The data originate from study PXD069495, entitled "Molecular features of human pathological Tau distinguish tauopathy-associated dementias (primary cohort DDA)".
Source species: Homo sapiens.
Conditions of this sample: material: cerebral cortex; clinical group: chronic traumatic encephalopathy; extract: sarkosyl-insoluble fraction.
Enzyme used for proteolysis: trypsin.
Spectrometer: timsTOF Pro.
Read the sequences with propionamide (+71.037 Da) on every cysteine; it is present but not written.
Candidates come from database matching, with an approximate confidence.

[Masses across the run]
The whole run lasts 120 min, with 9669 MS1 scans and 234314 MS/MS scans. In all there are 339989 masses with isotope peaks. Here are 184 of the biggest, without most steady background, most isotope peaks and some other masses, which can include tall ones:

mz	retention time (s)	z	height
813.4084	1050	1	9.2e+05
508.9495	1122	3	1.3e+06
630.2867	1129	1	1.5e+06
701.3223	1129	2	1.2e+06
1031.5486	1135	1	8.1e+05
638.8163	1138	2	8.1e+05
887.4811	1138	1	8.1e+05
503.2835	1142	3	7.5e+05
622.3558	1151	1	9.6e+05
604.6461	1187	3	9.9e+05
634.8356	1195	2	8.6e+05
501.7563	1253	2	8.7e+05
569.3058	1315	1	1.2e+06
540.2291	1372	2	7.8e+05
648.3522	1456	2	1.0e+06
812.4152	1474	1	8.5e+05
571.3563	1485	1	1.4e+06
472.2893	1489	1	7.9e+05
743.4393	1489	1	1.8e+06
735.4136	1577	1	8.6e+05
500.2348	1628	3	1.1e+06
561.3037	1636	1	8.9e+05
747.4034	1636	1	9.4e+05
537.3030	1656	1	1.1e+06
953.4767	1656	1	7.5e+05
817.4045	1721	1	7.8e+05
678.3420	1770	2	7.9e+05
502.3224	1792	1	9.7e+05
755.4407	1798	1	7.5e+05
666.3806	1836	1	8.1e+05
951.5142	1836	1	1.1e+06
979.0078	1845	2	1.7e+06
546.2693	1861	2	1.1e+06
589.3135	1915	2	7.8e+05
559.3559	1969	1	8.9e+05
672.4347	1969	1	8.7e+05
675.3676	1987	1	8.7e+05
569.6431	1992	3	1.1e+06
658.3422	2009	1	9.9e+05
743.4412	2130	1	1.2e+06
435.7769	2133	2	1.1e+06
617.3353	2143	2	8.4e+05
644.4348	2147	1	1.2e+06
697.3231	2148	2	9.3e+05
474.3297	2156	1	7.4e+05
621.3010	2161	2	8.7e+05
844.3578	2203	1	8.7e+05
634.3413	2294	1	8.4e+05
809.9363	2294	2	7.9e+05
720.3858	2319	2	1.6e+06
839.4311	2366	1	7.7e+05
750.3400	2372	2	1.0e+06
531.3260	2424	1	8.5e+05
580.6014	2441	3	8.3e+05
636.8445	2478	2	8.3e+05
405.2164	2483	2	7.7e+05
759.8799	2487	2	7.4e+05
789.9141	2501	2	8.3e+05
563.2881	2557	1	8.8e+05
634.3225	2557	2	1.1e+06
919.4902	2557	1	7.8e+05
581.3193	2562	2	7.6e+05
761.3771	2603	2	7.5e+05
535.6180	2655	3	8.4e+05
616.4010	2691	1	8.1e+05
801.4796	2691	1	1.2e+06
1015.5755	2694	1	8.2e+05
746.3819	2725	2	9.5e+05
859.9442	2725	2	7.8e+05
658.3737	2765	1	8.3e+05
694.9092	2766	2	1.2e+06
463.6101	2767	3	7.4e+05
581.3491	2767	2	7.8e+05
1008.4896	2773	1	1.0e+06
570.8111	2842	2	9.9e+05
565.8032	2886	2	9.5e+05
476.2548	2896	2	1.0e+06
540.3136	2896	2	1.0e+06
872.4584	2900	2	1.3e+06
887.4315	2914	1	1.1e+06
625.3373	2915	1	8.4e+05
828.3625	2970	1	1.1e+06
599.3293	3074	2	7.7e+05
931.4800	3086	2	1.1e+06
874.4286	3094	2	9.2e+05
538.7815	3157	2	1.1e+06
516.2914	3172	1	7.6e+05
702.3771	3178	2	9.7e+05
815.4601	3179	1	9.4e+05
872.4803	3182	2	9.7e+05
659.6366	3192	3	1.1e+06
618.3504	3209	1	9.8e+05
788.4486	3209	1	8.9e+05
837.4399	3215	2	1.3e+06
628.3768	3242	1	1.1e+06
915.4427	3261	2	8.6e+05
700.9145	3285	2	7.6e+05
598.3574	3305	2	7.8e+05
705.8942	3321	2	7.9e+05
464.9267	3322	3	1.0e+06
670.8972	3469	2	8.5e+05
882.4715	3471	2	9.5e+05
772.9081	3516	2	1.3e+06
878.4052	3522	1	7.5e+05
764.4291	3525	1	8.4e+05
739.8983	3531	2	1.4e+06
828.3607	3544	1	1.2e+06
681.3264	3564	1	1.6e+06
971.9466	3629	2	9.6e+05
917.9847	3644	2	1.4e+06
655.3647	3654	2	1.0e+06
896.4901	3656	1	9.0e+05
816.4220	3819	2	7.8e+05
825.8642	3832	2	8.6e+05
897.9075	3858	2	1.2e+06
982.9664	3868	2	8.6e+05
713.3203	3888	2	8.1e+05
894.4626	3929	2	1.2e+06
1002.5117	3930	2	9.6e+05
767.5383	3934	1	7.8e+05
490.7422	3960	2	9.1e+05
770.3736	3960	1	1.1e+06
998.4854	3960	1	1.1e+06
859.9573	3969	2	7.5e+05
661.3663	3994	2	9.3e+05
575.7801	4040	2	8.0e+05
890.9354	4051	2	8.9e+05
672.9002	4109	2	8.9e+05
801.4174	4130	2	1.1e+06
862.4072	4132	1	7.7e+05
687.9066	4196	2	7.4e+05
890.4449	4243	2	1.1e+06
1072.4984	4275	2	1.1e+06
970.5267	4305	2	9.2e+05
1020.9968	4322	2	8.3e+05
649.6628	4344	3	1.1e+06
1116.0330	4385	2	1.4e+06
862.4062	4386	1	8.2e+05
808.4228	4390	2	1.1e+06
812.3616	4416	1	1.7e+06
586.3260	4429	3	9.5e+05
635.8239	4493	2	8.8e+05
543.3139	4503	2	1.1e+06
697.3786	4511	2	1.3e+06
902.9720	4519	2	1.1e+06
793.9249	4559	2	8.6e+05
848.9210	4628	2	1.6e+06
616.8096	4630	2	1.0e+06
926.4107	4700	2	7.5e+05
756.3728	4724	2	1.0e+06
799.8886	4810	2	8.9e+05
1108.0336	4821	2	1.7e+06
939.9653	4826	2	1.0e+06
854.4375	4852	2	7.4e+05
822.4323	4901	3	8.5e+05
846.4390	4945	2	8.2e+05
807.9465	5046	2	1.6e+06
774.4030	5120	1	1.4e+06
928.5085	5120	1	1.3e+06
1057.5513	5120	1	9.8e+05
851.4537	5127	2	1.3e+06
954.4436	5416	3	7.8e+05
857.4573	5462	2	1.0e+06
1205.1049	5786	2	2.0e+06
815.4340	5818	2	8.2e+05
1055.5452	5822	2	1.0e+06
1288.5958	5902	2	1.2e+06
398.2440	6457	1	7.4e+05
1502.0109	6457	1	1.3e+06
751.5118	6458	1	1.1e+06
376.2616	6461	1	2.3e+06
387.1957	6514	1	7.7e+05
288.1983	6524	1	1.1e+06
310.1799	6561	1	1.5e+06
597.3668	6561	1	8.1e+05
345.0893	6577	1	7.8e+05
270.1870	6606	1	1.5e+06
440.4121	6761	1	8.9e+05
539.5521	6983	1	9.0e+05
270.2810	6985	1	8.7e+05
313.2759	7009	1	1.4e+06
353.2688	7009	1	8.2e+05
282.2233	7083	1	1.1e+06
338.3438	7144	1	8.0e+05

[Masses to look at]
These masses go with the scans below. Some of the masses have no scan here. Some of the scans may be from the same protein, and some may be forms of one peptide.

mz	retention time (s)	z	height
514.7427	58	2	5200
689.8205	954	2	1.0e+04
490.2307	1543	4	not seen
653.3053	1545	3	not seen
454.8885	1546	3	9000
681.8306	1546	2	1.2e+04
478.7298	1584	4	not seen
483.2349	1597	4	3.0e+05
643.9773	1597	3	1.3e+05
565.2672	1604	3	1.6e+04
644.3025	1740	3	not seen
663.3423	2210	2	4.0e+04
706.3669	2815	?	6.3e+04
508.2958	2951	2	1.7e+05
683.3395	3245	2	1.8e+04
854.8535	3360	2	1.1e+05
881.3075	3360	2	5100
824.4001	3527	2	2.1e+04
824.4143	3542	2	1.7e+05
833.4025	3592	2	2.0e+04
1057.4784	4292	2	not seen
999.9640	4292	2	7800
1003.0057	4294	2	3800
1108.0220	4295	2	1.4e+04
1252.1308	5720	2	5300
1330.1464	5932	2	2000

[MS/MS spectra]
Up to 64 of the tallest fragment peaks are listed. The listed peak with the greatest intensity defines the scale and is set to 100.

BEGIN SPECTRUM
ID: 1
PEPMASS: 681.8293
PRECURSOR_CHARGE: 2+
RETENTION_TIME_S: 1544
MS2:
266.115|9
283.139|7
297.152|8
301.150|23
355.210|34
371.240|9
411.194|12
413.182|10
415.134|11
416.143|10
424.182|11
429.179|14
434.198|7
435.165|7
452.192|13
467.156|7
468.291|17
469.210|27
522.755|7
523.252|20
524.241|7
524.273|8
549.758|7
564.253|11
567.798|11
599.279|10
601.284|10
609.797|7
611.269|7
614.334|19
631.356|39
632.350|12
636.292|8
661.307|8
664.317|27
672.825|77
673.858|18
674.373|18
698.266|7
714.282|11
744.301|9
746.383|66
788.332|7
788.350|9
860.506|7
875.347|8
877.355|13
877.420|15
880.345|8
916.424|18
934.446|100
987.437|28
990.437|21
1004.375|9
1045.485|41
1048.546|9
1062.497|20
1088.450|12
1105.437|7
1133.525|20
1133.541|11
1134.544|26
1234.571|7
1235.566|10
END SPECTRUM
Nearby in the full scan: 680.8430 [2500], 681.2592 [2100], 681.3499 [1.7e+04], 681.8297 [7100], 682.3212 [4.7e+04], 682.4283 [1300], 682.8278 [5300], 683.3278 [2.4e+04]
Sequence: QTAQGMDYLHAK (very high, 99%)
Protein: Serine/threonine-protein kinase B-raf (BRAF, P15056) (or a close relative)
Explained peaks: 283.139 b3-H2O | 301.150 b3 | 355.210 y3 | 411.194 b4-H2O | 467.156 internal GMDY | 468.291 y4 | 469.210 b5-NH3 | 522.755 y9-H2O(2+) | 564.253 b10-H2O(2+) | 614.334 y5-NH3 | 631.356 y5 | 672.825 p-H2O(2+) | 714.282 b7-H2O | 746.383 y6 | 877.355 b8-H2O | 877.420 y7 | 916.424 y8-H2O | 934.446 y8 | 990.437 b9-H2O | 1045.485 y9-NH3 | 1062.497 y9 | 1133.541 y10 | 1234.571 y11 | 1235.566 y11+i

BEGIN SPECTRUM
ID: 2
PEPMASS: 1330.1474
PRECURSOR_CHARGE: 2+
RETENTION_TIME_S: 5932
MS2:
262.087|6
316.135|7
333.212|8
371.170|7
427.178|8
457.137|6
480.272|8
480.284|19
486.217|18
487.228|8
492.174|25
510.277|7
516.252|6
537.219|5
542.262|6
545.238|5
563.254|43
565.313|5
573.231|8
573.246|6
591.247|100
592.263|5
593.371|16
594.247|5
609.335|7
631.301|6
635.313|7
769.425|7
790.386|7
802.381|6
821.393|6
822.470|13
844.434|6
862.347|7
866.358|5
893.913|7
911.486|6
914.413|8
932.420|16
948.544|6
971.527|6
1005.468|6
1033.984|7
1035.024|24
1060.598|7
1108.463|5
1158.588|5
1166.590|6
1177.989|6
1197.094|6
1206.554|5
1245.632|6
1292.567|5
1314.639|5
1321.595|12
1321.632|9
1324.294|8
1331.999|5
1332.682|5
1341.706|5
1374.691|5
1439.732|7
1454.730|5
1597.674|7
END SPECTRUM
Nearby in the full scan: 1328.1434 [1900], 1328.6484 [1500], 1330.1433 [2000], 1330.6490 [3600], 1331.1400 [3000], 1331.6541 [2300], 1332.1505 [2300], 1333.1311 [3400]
Sequence: CSTEVPLMCVNYDQLDLLFVSK (high, 90%)
Protein: Serine/threonine-protein kinase B-raf (BRAF, P15056)
Explained peaks: 262.087 b2 | 333.212 y3 | 480.284 y4 | 492.174 b4 | 573.231 b5-H2O | 591.247 b5 | 593.371 y5 | 914.413 b8-H2O | 932.420 b8 | 1035.024 y17(2+) | 1321.632 p-NH3(2+) | 1454.730 y12 | 1597.674 b13

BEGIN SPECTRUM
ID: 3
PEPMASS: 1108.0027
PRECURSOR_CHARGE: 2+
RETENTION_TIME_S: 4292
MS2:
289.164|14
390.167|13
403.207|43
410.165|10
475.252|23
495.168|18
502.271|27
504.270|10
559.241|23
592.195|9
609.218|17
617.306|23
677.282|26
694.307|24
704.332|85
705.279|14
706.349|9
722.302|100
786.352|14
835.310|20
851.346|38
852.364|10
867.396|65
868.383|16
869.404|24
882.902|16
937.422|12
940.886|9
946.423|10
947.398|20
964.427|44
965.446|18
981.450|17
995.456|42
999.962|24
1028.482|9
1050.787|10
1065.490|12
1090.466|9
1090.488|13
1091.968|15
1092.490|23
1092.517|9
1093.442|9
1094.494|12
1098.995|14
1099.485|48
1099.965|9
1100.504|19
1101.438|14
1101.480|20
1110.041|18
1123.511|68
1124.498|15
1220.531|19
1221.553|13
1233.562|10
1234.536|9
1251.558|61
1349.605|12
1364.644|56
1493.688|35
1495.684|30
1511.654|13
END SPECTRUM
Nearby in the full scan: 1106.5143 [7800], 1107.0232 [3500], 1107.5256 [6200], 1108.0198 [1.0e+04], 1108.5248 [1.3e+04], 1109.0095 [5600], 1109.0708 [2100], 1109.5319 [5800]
Sequence: TDYDNIEIQQQYSDVNNR (very high, 99%)
Protein: Spectrin beta chain, non-erythrocytic 1 (SPTBN1, Q01082)
Explained peaks: 289.164 y2 | 403.207 y3 | 495.168 b4 | 502.271 y4 | 592.195 b5-NH3 | 609.218 b5 | 617.306 y5 | 694.307 a6 | 704.332 y6 | 705.279 b6-NH3 | 722.302 b6 | 851.346 b7 | 867.396 y7 | 946.423 b8-H2O | 947.398 b8-NH3 | 964.427 b8 | 995.456 y8 | 999.962 y16(2+) | 1092.490 b9 | 1098.995 p-H2O(2+) | 1099.485 p-NH3(2+) | 1123.511 y9 | 1220.531 b10 | 1233.562 y10-H2O | 1234.536 y10-NH3 | 1251.558 y10 | 1364.644 y11 | 1493.688 y12 | 1511.654 b12

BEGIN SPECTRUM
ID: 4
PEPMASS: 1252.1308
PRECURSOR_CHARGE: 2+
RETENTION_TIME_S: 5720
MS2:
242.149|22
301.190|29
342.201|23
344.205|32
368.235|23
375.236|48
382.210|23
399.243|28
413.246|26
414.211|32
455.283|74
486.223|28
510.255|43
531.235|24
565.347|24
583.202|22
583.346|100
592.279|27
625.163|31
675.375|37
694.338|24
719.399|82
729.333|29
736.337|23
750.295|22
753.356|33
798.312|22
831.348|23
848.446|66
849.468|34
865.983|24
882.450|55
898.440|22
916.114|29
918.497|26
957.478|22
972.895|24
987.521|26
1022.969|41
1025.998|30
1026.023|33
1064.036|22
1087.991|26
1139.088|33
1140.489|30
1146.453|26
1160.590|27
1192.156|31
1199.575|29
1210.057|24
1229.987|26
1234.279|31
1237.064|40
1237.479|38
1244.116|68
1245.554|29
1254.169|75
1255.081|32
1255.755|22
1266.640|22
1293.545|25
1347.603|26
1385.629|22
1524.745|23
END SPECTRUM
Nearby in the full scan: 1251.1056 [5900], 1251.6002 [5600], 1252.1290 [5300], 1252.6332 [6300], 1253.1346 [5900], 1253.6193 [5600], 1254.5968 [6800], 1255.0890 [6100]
Sequence: LDIIQPLSETCEEISSDALTVR (low, 60%)
Protein: Vacuolar protein sorting-associated protein 41 homolog (VPS41, P49754), if the peptide is right
Explained peaks: 342.201 b3 | 375.236 y3 | 455.283 b4 | 583.346 b5 | 848.446 y8 | 1266.640 b11-H2O | 1524.745 b13-H2O

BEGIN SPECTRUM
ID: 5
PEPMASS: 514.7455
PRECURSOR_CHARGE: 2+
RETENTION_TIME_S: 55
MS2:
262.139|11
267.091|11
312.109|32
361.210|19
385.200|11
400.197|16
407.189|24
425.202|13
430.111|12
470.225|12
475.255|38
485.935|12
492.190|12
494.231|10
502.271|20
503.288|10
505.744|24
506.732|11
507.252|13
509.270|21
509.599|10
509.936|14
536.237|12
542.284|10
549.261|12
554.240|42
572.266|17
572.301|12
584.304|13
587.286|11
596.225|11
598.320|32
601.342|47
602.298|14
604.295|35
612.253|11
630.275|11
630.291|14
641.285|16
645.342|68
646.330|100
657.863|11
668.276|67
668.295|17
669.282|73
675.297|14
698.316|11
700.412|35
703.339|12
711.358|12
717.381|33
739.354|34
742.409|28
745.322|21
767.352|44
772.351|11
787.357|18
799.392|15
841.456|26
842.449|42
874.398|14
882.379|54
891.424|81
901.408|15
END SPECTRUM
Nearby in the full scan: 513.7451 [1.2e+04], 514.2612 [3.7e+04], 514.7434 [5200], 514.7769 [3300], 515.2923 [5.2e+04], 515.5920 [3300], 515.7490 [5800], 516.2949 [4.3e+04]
Sequence: HCLENVDK (very high, 99%)
Protein: Spectrin beta chain, non-erythrocytic 1 (SPTBN1, Q01082) (or a close relative)
Explained peaks: 262.139 y2 | 312.109 b2 | 361.210 y3 | 407.189 b3-H2O | 425.202 b3 | 475.255 y4 | 505.744 p-H2O(2+) | 536.237 b4-H2O | 554.240 b4 | 604.295 y5 | 668.276 b5 | 717.381 y6 | 739.354 a6 | 767.352 b6 | 874.398 y7-NH3 | 882.379 b7 | 891.424 y7

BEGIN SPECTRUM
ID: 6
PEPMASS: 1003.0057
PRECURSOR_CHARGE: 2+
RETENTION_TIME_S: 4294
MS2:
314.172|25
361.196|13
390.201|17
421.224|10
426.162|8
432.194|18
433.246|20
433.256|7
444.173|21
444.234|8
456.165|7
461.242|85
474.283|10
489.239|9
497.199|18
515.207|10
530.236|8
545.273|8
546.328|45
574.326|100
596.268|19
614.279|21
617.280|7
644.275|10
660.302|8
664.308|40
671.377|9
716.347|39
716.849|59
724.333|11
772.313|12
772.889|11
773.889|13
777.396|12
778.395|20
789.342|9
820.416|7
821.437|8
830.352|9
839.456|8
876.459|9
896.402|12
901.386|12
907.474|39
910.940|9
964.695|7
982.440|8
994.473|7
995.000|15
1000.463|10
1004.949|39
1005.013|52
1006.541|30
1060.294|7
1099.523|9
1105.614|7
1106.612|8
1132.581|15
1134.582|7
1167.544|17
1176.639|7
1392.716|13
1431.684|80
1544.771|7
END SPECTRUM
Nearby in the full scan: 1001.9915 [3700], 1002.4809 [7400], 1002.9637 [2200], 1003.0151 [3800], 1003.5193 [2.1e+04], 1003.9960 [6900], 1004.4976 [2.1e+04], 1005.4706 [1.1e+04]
Sequence: ALEFIPSDQQVINEM(+15.99)VR (very high, 99%)
Protein: Isoform 2 of Pumilio homolog 1 (PUM1, Q14671-2)
Explained peaks: 314.172 b3 | 390.201 internal LEF | 421.224 y3 | 433.246 a4 | 461.242 b4 | 546.328 a5 | 574.326 b5 | 664.308 y5 | 671.377 b6 | 716.347 y12(2+) | 716.849 y12(2+)+i | 772.889 y13(2+) | 777.396 y6 | 876.459 y7 | 910.940 y15(2+) | 1132.581 y9 | 1431.684 y12 | 1544.771 y13

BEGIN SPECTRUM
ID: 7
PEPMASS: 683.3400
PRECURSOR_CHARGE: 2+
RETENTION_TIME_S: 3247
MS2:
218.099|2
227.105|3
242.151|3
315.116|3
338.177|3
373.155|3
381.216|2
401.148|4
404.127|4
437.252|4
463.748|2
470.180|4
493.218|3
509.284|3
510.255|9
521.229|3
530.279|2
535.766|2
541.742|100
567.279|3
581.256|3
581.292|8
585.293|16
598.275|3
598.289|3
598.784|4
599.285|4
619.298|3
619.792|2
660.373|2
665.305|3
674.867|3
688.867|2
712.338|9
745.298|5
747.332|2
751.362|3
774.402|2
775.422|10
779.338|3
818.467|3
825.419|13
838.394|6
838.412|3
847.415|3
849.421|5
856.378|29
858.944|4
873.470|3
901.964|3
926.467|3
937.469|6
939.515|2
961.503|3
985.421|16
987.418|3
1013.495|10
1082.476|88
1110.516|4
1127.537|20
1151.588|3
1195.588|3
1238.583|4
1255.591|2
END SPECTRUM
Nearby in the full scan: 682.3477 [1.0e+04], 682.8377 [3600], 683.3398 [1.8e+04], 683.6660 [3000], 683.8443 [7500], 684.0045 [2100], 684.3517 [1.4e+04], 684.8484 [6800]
Sequence: GLIPECCAVYR (very high, 99%)
Protein: Serine/threonine-protein kinase B-raf (BRAF, P15056)
Explained peaks: 227.105 internal PE | 338.177 y2 | 401.148 internal PEC | 437.252 y3 | 493.218 y7(2+) | 541.742 y8(2+) | 598.289 y9(2+) | 665.305 y5-NH3 | 745.298 internal PECCAV | 856.378 y6 | 985.421 y7 | 1082.476 y8

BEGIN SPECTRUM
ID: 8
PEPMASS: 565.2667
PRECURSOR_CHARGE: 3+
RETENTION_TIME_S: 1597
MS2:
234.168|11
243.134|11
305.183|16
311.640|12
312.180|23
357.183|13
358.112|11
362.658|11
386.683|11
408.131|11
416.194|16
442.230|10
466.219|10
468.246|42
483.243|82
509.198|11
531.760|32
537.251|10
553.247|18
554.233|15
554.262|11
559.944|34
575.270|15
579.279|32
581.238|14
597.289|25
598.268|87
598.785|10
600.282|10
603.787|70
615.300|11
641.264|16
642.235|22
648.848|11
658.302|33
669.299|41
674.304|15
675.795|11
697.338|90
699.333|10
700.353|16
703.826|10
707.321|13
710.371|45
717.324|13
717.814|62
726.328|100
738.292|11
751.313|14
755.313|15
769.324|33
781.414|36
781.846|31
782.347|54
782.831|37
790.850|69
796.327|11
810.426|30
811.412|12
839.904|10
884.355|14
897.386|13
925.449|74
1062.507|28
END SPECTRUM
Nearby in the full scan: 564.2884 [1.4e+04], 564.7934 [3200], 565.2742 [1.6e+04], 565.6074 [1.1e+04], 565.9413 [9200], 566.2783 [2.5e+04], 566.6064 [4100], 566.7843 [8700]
Sequence: LENMGSHDIVDGNHR (very high, 99%)
Protein: Spectrin beta chain, non-erythrocytic 1 (SPTBN1, Q01082) (or a close relative)
Explained peaks: 243.134 b2 | 312.180 y2 | 357.183 b3 | 466.219 y4-NH3 | 483.243 y4 | 531.760 y9(2+) | 575.270 y10(2+) | 581.238 y5-NH3 | 598.268 y5 | 603.787 y11(2+) | 669.299 y12(2+) | 697.338 y6 | 717.324 y13-H2O(2+) | 717.814 y13-NH3(2+) | 726.328 y13(2+) | 751.313 b7-H2O | 769.324 b7 | 781.846 y14-H2O(2+) | 782.347 y14-NH3(2+) | 790.850 y14(2+) | 810.426 y7 | 884.355 b8 | 925.449 y8 | 1062.507 y9

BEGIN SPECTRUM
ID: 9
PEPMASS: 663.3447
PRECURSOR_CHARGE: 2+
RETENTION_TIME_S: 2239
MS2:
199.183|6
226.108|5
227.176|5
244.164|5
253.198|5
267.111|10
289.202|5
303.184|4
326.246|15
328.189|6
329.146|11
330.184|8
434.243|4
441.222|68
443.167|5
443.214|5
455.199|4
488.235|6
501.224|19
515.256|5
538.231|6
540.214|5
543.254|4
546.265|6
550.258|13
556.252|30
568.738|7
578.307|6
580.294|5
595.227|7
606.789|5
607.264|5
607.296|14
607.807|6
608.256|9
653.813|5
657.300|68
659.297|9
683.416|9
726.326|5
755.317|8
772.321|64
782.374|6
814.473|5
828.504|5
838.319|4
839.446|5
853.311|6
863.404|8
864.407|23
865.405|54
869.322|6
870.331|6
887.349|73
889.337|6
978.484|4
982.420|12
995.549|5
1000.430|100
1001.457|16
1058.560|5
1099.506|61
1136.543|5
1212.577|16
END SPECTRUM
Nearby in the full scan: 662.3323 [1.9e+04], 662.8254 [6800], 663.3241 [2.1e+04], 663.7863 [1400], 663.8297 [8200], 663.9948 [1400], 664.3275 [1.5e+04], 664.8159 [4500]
Sequence: no peptide assigned

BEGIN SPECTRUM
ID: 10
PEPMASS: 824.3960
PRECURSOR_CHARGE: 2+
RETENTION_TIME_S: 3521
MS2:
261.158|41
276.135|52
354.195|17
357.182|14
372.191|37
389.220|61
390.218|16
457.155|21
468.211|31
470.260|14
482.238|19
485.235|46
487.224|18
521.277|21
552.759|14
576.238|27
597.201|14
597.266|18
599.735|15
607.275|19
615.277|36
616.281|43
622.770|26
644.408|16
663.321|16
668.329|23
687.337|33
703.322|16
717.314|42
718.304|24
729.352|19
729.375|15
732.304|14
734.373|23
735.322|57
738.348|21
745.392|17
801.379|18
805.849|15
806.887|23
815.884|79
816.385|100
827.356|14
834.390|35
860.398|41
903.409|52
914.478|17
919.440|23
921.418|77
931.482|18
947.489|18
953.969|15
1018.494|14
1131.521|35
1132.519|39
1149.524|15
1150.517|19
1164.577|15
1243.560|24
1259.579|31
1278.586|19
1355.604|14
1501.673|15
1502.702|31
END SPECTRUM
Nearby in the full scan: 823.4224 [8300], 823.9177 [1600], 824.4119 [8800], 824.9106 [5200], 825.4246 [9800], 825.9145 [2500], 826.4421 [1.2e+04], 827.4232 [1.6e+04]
Sequence: not identified

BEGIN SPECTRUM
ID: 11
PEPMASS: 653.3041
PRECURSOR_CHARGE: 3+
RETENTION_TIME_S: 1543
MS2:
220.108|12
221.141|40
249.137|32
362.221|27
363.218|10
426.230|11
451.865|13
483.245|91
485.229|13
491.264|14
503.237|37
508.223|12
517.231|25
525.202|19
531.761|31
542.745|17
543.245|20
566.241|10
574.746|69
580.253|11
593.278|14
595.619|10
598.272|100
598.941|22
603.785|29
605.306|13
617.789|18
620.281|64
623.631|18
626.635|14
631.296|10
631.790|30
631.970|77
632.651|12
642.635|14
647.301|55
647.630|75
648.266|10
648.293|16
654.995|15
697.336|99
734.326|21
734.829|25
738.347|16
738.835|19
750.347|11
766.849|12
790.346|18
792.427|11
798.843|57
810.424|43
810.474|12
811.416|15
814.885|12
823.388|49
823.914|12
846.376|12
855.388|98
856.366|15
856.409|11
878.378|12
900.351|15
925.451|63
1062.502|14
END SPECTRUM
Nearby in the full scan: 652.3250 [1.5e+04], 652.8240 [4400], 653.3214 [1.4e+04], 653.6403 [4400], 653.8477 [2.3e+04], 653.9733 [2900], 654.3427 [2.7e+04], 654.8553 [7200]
Sequence: (+27.99)-VHLENMGSHDIVDGNHR (very low, 25%); or VHLENMGS(+27.99)HDIVDGNHR (very low, 20%)
The site of the modification is ambiguous.
Protein: Spectrin beta chain, non-erythrocytic 1 (SPTBN1, Q01082) (or a close relative), if the peptide is right
Explained peaks (top candidate): 483.245 y4 | 508.223 b9-H2O(2+) | 517.231 b9(2+) | 531.761 y9(2+) | 566.241 b10-NH3(2+) | 574.746 b10(2+) | 580.253 y5-H2O | 598.272 y5 | 603.785 y11(2+) | 631.296 b11(2+) | 647.301 p-H2O(3+) | 647.630 p-NH3(3+) | 697.336 y6 | 734.326 b6-H2O | 738.347 b13(2+) | 766.849 b14(2+) | 810.424 y7 | 878.378 b8-H2O | 925.451 y8 | 1062.502 y9

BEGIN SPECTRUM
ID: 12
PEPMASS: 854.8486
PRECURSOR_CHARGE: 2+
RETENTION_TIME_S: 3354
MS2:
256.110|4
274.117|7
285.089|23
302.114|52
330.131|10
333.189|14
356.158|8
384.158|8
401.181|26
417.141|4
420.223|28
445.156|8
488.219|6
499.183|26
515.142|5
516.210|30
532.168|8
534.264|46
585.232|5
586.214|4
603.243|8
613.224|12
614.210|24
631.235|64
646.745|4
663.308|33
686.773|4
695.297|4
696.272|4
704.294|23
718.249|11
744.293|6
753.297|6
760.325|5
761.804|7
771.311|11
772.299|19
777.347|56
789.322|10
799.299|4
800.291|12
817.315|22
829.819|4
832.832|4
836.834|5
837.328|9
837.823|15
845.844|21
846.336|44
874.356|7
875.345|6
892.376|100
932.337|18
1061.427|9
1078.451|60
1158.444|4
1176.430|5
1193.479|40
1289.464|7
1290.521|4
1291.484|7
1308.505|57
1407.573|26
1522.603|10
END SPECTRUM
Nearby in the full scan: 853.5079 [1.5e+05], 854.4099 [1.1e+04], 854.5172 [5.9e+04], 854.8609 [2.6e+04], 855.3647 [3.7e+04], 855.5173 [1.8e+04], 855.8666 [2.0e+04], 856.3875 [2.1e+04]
Sequence: WDVDDWDNENSSAR (very high, 99%)
Protein: Spectrin beta chain, non-erythrocytic 1 (SPTBN1, Q01082)
Explained peaks: 274.117 a2 | 302.114 b2 | 330.131 internal DVD | 333.189 y3 | 401.181 b3 | 417.141 internal DDW | 420.223 y4 | 445.156 internal DVDD | 516.210 b4 | 532.168 internal DDWD | 534.264 y5 | 603.243 a5 | 613.224 b5-H2O | 631.235 b5 | 663.308 y6 | 695.297 y12-H2O(2+) | 704.294 y12(2+) | 753.297 y13-NH3(2+) | 760.325 y7-NH3 | 761.804 y13(2+) | 777.347 y7 | 789.322 a6 | 799.299 b6-H2O | 817.315 b6 | 845.844 p-H2O(2+) | 846.336 p-NH3(2+) | 874.356 y8-H2O | 875.345 y8-NH3 | 892.376 y8 | 932.337 b7 | 1061.427 y9-NH3 | 1078.451 y9 | 1193.479 y10 | 1289.464 b10 | 1291.484 y11-NH3 | 1308.505 y11 | 1407.573 y12 | 1522.603 y13

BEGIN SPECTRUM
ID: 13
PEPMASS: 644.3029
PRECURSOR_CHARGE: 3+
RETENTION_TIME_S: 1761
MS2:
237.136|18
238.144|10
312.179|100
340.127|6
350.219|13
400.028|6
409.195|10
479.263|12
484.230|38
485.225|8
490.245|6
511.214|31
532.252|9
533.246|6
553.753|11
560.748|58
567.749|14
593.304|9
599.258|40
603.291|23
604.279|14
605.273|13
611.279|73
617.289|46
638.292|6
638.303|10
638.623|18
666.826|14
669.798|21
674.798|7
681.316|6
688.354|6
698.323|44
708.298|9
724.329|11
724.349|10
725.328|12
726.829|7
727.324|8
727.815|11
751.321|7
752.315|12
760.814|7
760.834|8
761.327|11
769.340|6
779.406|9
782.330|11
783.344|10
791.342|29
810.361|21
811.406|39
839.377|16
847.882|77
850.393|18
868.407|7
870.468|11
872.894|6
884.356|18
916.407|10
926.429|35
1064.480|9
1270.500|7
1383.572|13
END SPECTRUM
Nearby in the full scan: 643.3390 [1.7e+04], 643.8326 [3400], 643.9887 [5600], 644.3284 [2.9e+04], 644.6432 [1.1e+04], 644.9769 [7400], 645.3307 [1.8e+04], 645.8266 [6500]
Sequence: VHLENMGSHDIVDGN(+0.98)HR (very high, 99%)
Protein: Spectrin beta chain, non-erythrocytic 1 (SPTBN1, Q01082) (or a close relative)
Explained peaks: 237.136 b2 | 312.179 y2 | 340.127 internal SHD | 350.219 b3 | 409.195 y3-H2O | 479.263 b4 | 484.230 y4 | 532.252 y9(2+) | 560.748 b10(2+) | 593.304 b5 | 599.258 y5 | 604.279 y11(2+) | 611.279 y16(3+) | 617.289 b11(2+) | 638.292 p-H2O(3+) | 638.623 p-NH3(3+) | 666.826 b12(2+) | 669.798 y12(2+) | 698.323 y6 | 724.329 b13(2+) | 724.349 b6 | 726.829 y13(2+) | 727.324 y13(2+)+i | 782.330 y14-H2O(2+) | 791.342 y14(2+) | 810.361 b15(2+) | 811.406 y7 | 839.377 y15-NH3(2+) | 847.882 y15(2+) | 850.393 b8-H2O | 868.407 b8 | 916.407 y16(2+) | 926.429 y8

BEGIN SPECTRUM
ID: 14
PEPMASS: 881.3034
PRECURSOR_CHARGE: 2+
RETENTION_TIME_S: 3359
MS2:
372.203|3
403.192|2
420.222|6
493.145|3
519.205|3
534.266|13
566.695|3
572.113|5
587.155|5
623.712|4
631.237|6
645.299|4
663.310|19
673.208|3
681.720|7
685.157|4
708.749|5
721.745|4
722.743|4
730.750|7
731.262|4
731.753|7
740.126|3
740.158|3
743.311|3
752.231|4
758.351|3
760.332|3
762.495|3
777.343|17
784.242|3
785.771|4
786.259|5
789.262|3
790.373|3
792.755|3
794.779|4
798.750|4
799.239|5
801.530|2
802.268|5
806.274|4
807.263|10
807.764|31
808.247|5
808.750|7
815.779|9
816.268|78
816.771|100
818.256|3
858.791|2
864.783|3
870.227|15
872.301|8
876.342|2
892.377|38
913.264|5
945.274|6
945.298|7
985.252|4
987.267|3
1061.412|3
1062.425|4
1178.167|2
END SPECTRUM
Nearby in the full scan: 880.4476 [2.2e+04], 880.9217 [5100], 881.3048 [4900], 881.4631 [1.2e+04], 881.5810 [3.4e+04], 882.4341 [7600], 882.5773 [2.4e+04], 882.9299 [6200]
Sequence: no peptide assigned

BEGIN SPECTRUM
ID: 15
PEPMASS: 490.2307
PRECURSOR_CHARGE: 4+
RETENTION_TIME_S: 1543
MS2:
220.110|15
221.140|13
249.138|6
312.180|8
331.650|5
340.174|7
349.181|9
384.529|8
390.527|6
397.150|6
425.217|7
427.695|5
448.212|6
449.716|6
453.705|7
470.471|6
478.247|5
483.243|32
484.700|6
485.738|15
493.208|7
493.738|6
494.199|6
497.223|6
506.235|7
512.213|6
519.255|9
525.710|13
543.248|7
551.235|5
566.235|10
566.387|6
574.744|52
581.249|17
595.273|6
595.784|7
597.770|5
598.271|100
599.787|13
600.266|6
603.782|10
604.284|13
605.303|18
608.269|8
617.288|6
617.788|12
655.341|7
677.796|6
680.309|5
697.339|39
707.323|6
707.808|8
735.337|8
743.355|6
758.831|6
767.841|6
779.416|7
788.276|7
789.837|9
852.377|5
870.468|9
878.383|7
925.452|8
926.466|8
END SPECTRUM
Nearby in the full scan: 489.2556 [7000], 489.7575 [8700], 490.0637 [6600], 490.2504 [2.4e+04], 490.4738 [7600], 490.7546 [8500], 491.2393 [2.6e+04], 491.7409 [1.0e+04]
Sequence: VHLENMGS(+27.99)HDIVDGNHR (low, 40%); or (+27.99)-VHLENMGSHDIVDGNHR (very low, 30%)
The site of the modification is ambiguous.
Protein: Spectrin beta chain, non-erythrocytic 1 (SPTBN1, Q01082) (or a close relative), if the peptide is right
Explained peaks (top candidate): 312.180 y2 | 340.174 y6-H2O(2+) | 483.243 y4 | 566.235 b10-NH3(2+) | 574.744 b10(2+) | 581.249 y5-NH3 | 595.273 b16(3+) | 598.271 y5 | 617.788 y11(2+) | 680.309 y6-NH3 | 697.339 y6 | 707.323 b6-NH3 | 852.377 y15-H2O(2+) | 878.383 b8-H2O | 925.452 y8

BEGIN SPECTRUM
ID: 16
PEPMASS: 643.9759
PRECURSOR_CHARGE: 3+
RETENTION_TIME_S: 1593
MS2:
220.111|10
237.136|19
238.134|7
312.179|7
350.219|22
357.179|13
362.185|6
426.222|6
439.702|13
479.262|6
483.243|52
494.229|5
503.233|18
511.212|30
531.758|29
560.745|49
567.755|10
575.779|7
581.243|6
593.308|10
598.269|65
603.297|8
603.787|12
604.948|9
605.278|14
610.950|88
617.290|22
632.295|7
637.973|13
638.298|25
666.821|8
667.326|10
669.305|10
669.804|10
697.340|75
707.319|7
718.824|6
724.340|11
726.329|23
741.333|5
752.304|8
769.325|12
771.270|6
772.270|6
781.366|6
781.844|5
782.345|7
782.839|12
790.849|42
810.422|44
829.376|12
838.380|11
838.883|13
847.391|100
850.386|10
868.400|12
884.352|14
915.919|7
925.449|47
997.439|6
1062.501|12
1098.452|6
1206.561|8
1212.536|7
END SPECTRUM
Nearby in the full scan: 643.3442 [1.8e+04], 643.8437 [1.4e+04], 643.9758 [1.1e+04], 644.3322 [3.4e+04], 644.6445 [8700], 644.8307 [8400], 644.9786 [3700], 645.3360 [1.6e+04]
Against scan 13, the neutral mass is about 0.98 Da lighter. Shared peaks include scan 13's b4, b5, b6, b8, b10(2+), b11(2+), b12(2+) and y2. Shifted by that mass: that scan's y4 to 483.243, y5 to 598.269, y6 to 697.340, y7 to 810.422, y8 to 925.449.
Sequence: VHLENMGSHDIVDGNHR (very high, 99%)
Protein: Spectrin beta chain, non-erythrocytic 1 (SPTBN1, Q01082) (or a close relative)
Explained peaks: 237.136 b2 | 312.179 y2 | 350.219 b3 | 357.179 internal LEN | 426.222 y3 | 479.262 b4 | 483.243 y4 | 494.229 b9-H2O(2+) | 503.233 b9(2+) | 531.758 y9(2+) | 560.745 b10(2+) | 581.243 y5-NH3 | 593.308 b5 | 598.269 y5 | 603.787 y11(2+) | 610.950 y16(3+) | 617.290 b11(2+) | 637.973 p-H2O(3+) | 638.298 p-NH3(3+) | 666.821 b12(2+) | 667.326 b12(2+)+i | 669.305 y12(2+) | 669.804 y12(2+)+i | 697.340 y6 | 707.319 b6-NH3 | 724.340 b6 | 726.329 y13(2+) | 781.366 b7 | 781.844 y14-H2O(2+) | 782.345 y14-H2O(2+)+i | 790.849 y14(2+) | 810.422 y7 | 838.380 y15-H2O(2+) | 838.883 y15-NH3(2+) | 847.391 y15(2+) | 850.386 b8-H2O | 868.400 b8 | 915.919 y16(2+) | 925.449 y8 | 1062.501 y9 | 1206.561 y11

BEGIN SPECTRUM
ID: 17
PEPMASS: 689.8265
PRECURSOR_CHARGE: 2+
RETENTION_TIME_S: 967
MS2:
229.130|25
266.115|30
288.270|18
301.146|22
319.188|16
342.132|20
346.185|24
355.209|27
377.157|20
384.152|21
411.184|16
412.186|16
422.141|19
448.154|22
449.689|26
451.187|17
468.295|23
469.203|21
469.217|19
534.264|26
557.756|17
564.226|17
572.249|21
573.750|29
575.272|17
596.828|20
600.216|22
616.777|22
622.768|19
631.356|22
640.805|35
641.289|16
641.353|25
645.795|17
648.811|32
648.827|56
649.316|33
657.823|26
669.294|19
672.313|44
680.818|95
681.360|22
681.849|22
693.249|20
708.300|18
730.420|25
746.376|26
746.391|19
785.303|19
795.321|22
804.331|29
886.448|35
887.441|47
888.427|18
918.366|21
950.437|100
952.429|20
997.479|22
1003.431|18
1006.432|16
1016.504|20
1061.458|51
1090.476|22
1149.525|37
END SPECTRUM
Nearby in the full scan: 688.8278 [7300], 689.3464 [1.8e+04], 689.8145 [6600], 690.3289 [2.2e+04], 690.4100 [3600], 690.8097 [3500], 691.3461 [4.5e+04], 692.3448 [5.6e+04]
Against scan 1, this peptide measures about 15.99 Da heavier. Shared peaks include scan 1's b3, y3, y4, y5 and y6. Moved by the same mass: scan 1's y8 to 950.437, y10 to 1149.525.
Sequence: QTAQGM(+15.99)DYLHAK (very high, 99%)
Protein: Serine/threonine-protein kinase B-raf (BRAF, P15056) (or a close relative)
Explained peaks: 301.146 b3 | 355.209 y3 | 412.186 b4-NH3 | 468.295 y4 | 469.203 b5-NH3 | 572.249 b10-H2O(2+) | 575.272 y10(2+) | 616.777 b11(2+) | 631.356 y5 | 657.823 p-CH4SO(2+) | 680.818 p-H2O(2+) | 746.376 y6 | 950.437 y8 | 1006.432 b9-H2O | 1061.458 y9-NH3 | 1149.525 y10

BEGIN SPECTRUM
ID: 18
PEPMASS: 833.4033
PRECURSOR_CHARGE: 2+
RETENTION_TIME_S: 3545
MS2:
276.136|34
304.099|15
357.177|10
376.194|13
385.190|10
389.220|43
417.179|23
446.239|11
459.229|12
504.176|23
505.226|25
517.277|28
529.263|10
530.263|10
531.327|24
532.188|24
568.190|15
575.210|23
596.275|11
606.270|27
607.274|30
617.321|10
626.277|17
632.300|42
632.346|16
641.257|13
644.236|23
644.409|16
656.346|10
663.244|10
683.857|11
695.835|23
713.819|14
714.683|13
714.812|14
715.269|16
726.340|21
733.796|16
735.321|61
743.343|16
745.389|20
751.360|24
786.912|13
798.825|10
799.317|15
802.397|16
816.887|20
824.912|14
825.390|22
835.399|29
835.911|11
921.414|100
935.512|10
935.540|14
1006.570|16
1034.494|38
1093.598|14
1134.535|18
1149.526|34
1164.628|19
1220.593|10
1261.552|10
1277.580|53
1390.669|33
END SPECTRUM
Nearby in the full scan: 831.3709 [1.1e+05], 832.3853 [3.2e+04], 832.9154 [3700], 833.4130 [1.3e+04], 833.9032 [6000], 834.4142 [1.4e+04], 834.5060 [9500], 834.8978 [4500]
Sequence: FQIQDISVETEDNK (very high, 99%)
Protein: Spectrin beta chain, non-erythrocytic 1 (SPTBN1, Q01082) (or a close relative)
Explained peaks: 276.136 b2 | 357.177 internal IQD | 389.220 b3 | 505.226 y4 | 517.277 b4 | 606.270 y5 | 632.300 b5 | 695.835 y12(2+) | 735.321 y6 | 745.389 b6 | 751.360 y13-NH3(2+) | 921.414 y8 | 1034.494 y9 | 1149.526 y10 | 1277.580 y11 | 1390.669 y12

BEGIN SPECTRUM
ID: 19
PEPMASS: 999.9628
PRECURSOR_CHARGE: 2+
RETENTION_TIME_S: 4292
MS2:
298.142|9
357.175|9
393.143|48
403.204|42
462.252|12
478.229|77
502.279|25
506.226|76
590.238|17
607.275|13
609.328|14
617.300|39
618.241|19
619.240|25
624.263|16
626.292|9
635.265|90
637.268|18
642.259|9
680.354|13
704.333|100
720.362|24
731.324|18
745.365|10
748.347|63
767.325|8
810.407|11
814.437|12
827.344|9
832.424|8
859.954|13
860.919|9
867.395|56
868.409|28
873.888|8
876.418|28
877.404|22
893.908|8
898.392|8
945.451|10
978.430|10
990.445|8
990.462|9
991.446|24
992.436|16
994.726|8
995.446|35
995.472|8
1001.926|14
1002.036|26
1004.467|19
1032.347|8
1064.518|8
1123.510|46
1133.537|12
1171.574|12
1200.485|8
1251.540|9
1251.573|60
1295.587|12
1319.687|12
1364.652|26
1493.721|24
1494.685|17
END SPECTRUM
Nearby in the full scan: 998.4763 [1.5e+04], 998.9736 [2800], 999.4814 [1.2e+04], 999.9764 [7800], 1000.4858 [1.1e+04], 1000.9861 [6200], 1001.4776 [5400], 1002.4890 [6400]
Compared with scan 3, this peptide measures about 216.08 Da lighter. Shared peaks include that scan's y4, y5, y6, y7, y8, y9, y10 and y11. Moved by the same mass: that scan's b5 to 393.143 (b3 here), b6 to 506.226 (b4 here), b7 to 635.265 (b5 here), b8 to 748.347 (b6 here), b9 to 876.418 (b7 here).
Sequence: YDNIEIQQQYSDVNNR (very high, 99%)
Protein: Spectrin beta chain, non-erythrocytic 1 (SPTBN1, Q01082)
Explained peaks: 357.175 internal NIE | 393.143 b3 | 403.204 y3 | 478.229 a4 | 502.279 y4 | 506.226 b4 | 607.275 a5 | 617.300 y5 | 618.241 b5-NH3 | 626.292 y10(2+) | 635.265 b5 | 704.333 y6 | 731.324 b6-NH3 | 748.347 b6 | 860.919 y14(2+) | 867.395 y7 | 876.418 b7 | 978.430 y8-NH3 | 991.446 p-NH3(2+) | 995.446 y8 | 1004.467 b8 | 1123.510 y9 | 1251.573 y10 | 1295.587 b10 | 1364.652 y11 | 1493.721 y12

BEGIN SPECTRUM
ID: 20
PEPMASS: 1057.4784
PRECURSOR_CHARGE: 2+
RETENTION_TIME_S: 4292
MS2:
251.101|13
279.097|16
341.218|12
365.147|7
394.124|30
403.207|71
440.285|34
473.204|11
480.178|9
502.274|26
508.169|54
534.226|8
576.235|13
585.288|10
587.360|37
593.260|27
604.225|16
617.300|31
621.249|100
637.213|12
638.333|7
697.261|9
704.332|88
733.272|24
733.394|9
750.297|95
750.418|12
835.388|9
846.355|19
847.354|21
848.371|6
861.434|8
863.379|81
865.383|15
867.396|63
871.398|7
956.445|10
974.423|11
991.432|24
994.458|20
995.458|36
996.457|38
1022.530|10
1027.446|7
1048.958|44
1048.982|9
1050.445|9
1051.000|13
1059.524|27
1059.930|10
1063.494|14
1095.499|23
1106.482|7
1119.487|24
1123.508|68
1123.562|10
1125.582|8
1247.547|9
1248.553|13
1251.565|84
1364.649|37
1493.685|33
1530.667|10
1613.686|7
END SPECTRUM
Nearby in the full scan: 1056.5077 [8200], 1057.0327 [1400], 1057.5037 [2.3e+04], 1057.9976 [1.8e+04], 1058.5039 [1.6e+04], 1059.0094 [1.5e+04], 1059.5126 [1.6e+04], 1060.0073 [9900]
Compared with scan 3, this peptide measures about 101.05 Da lighter. Recurring here: scan 3's y5, y6, y7, y8, y9, y10, y11 and y12. Moved by the same mass: that scan's b4 to 394.124 (b3 here), b5 to 508.169 (b4 here), b6 to 621.249 (b5 here), b7 to 750.297 (b6 here), b8 to 863.379 (b7 here).
Sequence: DYDNIEIQQQYSDVNNR (very high, 99%)
Protein: Spectrin beta chain, non-erythrocytic 1 (SPTBN1, Q01082)
Explained peaks: 251.101 a2 | 279.097 b2 | 394.124 b3 | 403.207 y3 | 502.274 y4 | 508.169 b4 | 593.260 a5 | 604.225 b5-NH3 | 617.300 y5 | 621.249 b5 | 704.332 y6 | 733.272 b6-NH3 | 750.297 b6 | 835.388 a7 | 846.355 b7-NH3 | 847.354 b7-NH3+i | 863.379 b7 | 867.396 y7 | 974.423 b8-NH3 | 991.432 b8 | 995.458 y8 | 996.457 y8+i | 1048.958 p-NH3(2+) | 1106.482 y9-NH3 | 1119.487 b9 | 1123.508 y9 | 1247.547 b10 | 1248.553 b10+i | 1251.565 y10 | 1364.649 y11 | 1493.685 y12

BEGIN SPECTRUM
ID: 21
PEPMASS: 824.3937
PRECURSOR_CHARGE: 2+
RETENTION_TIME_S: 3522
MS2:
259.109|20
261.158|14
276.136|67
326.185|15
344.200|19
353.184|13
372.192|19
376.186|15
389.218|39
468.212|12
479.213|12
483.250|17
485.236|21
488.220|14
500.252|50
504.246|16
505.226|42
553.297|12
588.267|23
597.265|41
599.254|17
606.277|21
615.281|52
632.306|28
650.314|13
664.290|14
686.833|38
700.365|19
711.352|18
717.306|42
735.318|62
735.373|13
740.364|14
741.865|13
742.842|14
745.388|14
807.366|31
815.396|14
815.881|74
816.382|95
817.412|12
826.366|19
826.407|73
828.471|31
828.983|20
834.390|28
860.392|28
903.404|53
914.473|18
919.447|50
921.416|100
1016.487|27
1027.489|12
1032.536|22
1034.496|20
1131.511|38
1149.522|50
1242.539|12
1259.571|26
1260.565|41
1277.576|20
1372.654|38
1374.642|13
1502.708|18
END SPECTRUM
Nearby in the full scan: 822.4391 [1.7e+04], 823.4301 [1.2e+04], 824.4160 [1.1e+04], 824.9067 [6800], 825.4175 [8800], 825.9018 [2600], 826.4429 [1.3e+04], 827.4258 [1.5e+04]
Sequence: FQIQDIS(-18.01)VETEDNK (low, 45%); or FQIQDISVET(-18.01)EDNK (very low, 20%); or FQIQDISVE(-18.01)TEDNK (very low, 15%)
The site of the modification is ambiguous.
Protein: Spectrin beta chain, non-erythrocytic 1 (SPTBN1, Q01082) (or a close relative)
Explained peaks (top candidate): 259.109 b2-NH3 | 261.158 y2 | 276.136 b2 | 372.192 b3-NH3 | 376.186 y3 | 389.218 b3 | 485.236 internal QIQD | 500.252 b4-NH3 | 505.226 y4 | 588.267 y5-H2O | 606.277 y5 | 615.281 b5-NH3 | 632.306 b5 | 686.833 y12(2+) | 717.306 y6-H2O | 735.318 y6 | 741.865 y13-H2O(2+) | 745.388 b6 | 815.396 p-H2O(2+) | 815.881 p-NH3(2+) | 816.382 y7-H2O | 834.390 y7 | 903.404 y8 | 1016.487 y9 | 1131.511 y10 | 1242.539 y11-NH3 | 1259.571 y11 | 1372.654 y12

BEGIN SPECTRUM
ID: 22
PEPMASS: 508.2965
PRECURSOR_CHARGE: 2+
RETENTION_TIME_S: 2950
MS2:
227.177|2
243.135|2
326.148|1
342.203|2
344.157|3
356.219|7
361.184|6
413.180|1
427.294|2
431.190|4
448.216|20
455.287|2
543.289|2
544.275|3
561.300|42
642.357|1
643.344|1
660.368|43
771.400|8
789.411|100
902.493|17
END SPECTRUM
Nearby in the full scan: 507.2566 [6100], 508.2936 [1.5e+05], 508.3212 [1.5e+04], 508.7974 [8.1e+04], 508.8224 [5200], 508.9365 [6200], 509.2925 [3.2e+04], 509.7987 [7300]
Sequence: LLEVLSGER (low, 50%); or LLEVISGER (low, 50%)
The I/L forms fit the peaks equally well.
Protein: Spectrin beta chain, non-erythrocytic 1 (SPTBN1, Q01082) (or a close relative)
Explained peaks (top candidate): 227.177 b2 | 243.135 internal LE | 342.203 internal LEV | 344.157 y3-NH3 | 356.219 b3 | 361.184 y3 | 427.294 a4 | 431.190 y4-NH3 | 448.216 y4 | 455.287 b4 | 543.289 y5-H2O | 544.275 y5-NH3 | 561.300 y5 | 642.357 y6-H2O | 643.344 y6-NH3 | 660.368 y6 | 771.400 y7-H2O | 789.411 y7 | 902.493 y8

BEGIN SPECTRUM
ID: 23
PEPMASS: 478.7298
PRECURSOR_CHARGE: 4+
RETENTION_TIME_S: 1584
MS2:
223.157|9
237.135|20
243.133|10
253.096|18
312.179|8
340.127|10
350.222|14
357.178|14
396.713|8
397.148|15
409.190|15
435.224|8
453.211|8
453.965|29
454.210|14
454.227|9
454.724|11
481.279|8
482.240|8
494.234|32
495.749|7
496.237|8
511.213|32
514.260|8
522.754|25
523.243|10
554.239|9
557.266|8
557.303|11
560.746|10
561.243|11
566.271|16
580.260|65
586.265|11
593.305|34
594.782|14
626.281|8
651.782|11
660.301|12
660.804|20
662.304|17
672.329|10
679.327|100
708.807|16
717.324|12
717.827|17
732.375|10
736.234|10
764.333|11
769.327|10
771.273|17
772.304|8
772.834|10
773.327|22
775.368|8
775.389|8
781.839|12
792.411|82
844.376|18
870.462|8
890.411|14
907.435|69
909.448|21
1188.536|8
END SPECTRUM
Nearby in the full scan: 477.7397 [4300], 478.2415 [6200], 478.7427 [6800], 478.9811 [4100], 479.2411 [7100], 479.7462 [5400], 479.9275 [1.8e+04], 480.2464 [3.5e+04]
Compared with scan 16, this peptide measures about 18.02 Da lighter. Recurring here: scan 16's b2, b3, b5, b10(2+) and y2. Moved by the same mass, divided by the ion's charge: that scan's y5 to 580.260, y6 to 679.327, y7 to 792.411, y8 to 907.435, y9(2+) to 522.754.
Sequence: VHLENMGSHDIVD(-18.01)GNHR (high, 85%)
Protein: Spectrin beta chain, non-erythrocytic 1 (SPTBN1, Q01082) (or a close relative)
Explained peaks: 237.135 b2 | 243.133 internal LE | 253.096 internal HD | 312.179 y2 | 340.127 internal SHD | 350.222 b3 | 357.178 internal LEN | 396.713 y7(2+) | 397.148 internal GSHD | 409.190 y3-NH3 | 453.211 internal SHDI | 453.965 y16(4+) | 454.227 y8(2+) | 494.234 b9-H2O(2+) | 496.237 b14(3+) | 522.754 y9(2+) | 557.266 y10-H2O(2+) | 560.746 b10(2+) | 561.243 b10(2+)+i | 566.271 y10(2+) | 580.260 y5 | 586.265 y11-NH3(2+) | 593.305 b5 | 594.782 y11(2+) | 651.782 y12-NH3(2+) | 660.301 y12(2+) | 662.304 y6-NH3 | 679.327 y6 | 708.807 y13-NH3(2+) | 717.324 y13(2+) | 717.827 y13(2+)+i | 764.333 b7-NH3 | 772.834 y14-H2O(2+) | 773.327 y14-NH3(2+) | 775.389 y7-NH3 | 781.839 y14(2+) | 792.411 y7 | 890.411 y8-NH3 | 907.435 y8 | 1188.536 y11

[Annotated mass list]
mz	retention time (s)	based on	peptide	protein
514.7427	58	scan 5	HCLENVDK	SPTBN1 (or a close relative)
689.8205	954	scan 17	QTAQGM(+15.99)DYLHAK	BRAF (or a close relative)
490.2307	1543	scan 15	VHLENMGS(+27.99)HDIVDGNHR (only a guess)	SPTBN1 (or a close relative), if the peptide is right
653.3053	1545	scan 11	(+27.99)-VHLENMGSHDIVDGNHR (only a guess)	SPTBN1 (or a close relative), if the peptide is right
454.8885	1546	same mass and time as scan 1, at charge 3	QTAQGMDYLHAK	BRAF (or a close relative)
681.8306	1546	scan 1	QTAQGMDYLHAK	BRAF (or a close relative)
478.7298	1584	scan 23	VHLENMGSHDIVD(-18.01)GNHR	SPTBN1 (or a close relative)
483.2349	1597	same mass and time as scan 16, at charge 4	VHLENMGSHDIVDGNHR	SPTBN1 (or a close relative)
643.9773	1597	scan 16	VHLENMGSHDIVDGNHR	SPTBN1 (or a close relative)
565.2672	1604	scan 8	LENMGSHDIVDGNHR	SPTBN1 (or a close relative)
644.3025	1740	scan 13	VHLENMGSHDIVDGN(+0.98)HR	SPTBN1 (or a close relative)
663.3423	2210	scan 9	not assigned	-
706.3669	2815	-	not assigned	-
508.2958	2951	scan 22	LLEVLSGER (I or L uncertain)	SPTBN1 (or a close relative)
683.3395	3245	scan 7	GLIPECCAVYR	BRAF
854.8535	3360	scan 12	WDVDDWDNENSSAR	SPTBN1
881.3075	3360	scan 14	not assigned	-
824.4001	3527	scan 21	FQIQDIS(-18.01)VETEDNK (site uncertain)	SPTBN1 (or a close relative)
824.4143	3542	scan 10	not assigned	-
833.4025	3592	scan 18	FQIQDISVETEDNK	SPTBN1 (or a close relative)
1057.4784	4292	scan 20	DYDNIEIQQQYSDVNNR	SPTBN1
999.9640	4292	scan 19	YDNIEIQQQYSDVNNR	SPTBN1
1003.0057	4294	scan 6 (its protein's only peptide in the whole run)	ALEFIPSDQQVINEM(+15.99)VR	PUM1 (rests on one peptide)
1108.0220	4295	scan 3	TDYDNIEIQQQYSDVNNR	SPTBN1
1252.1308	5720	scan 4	LDIIQPLSETCEEISSDALTVR (uncertain)	VPS41, if the peptide is right
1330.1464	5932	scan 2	CSTEVPLMCVNYDQLDLLFVSK	BRAF

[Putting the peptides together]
- Scans 1, 2, 7 and 17: 3 peptides of Serine/threonine-protein kinase B-raf (BRAF, P15056). These scans cover residues 189-199, 272-293 and 559-570 of its 766 residues. 1 of the peptides could also come from a close relative.
- Scans 3, 5, 8, 12, 13, 16, 18, 19, 20, 21, 22 and 23: 9 peptides of Spectrin beta chain, non-erythrocytic 1 (SPTBN1, Q01082). These scans cover residues 7-38, 91-99, 111-118, 128-144 and 157-170 of its 2364 residues. 5 of the peptides could also come from a close relative. Scans 11 and 15 may belong here too.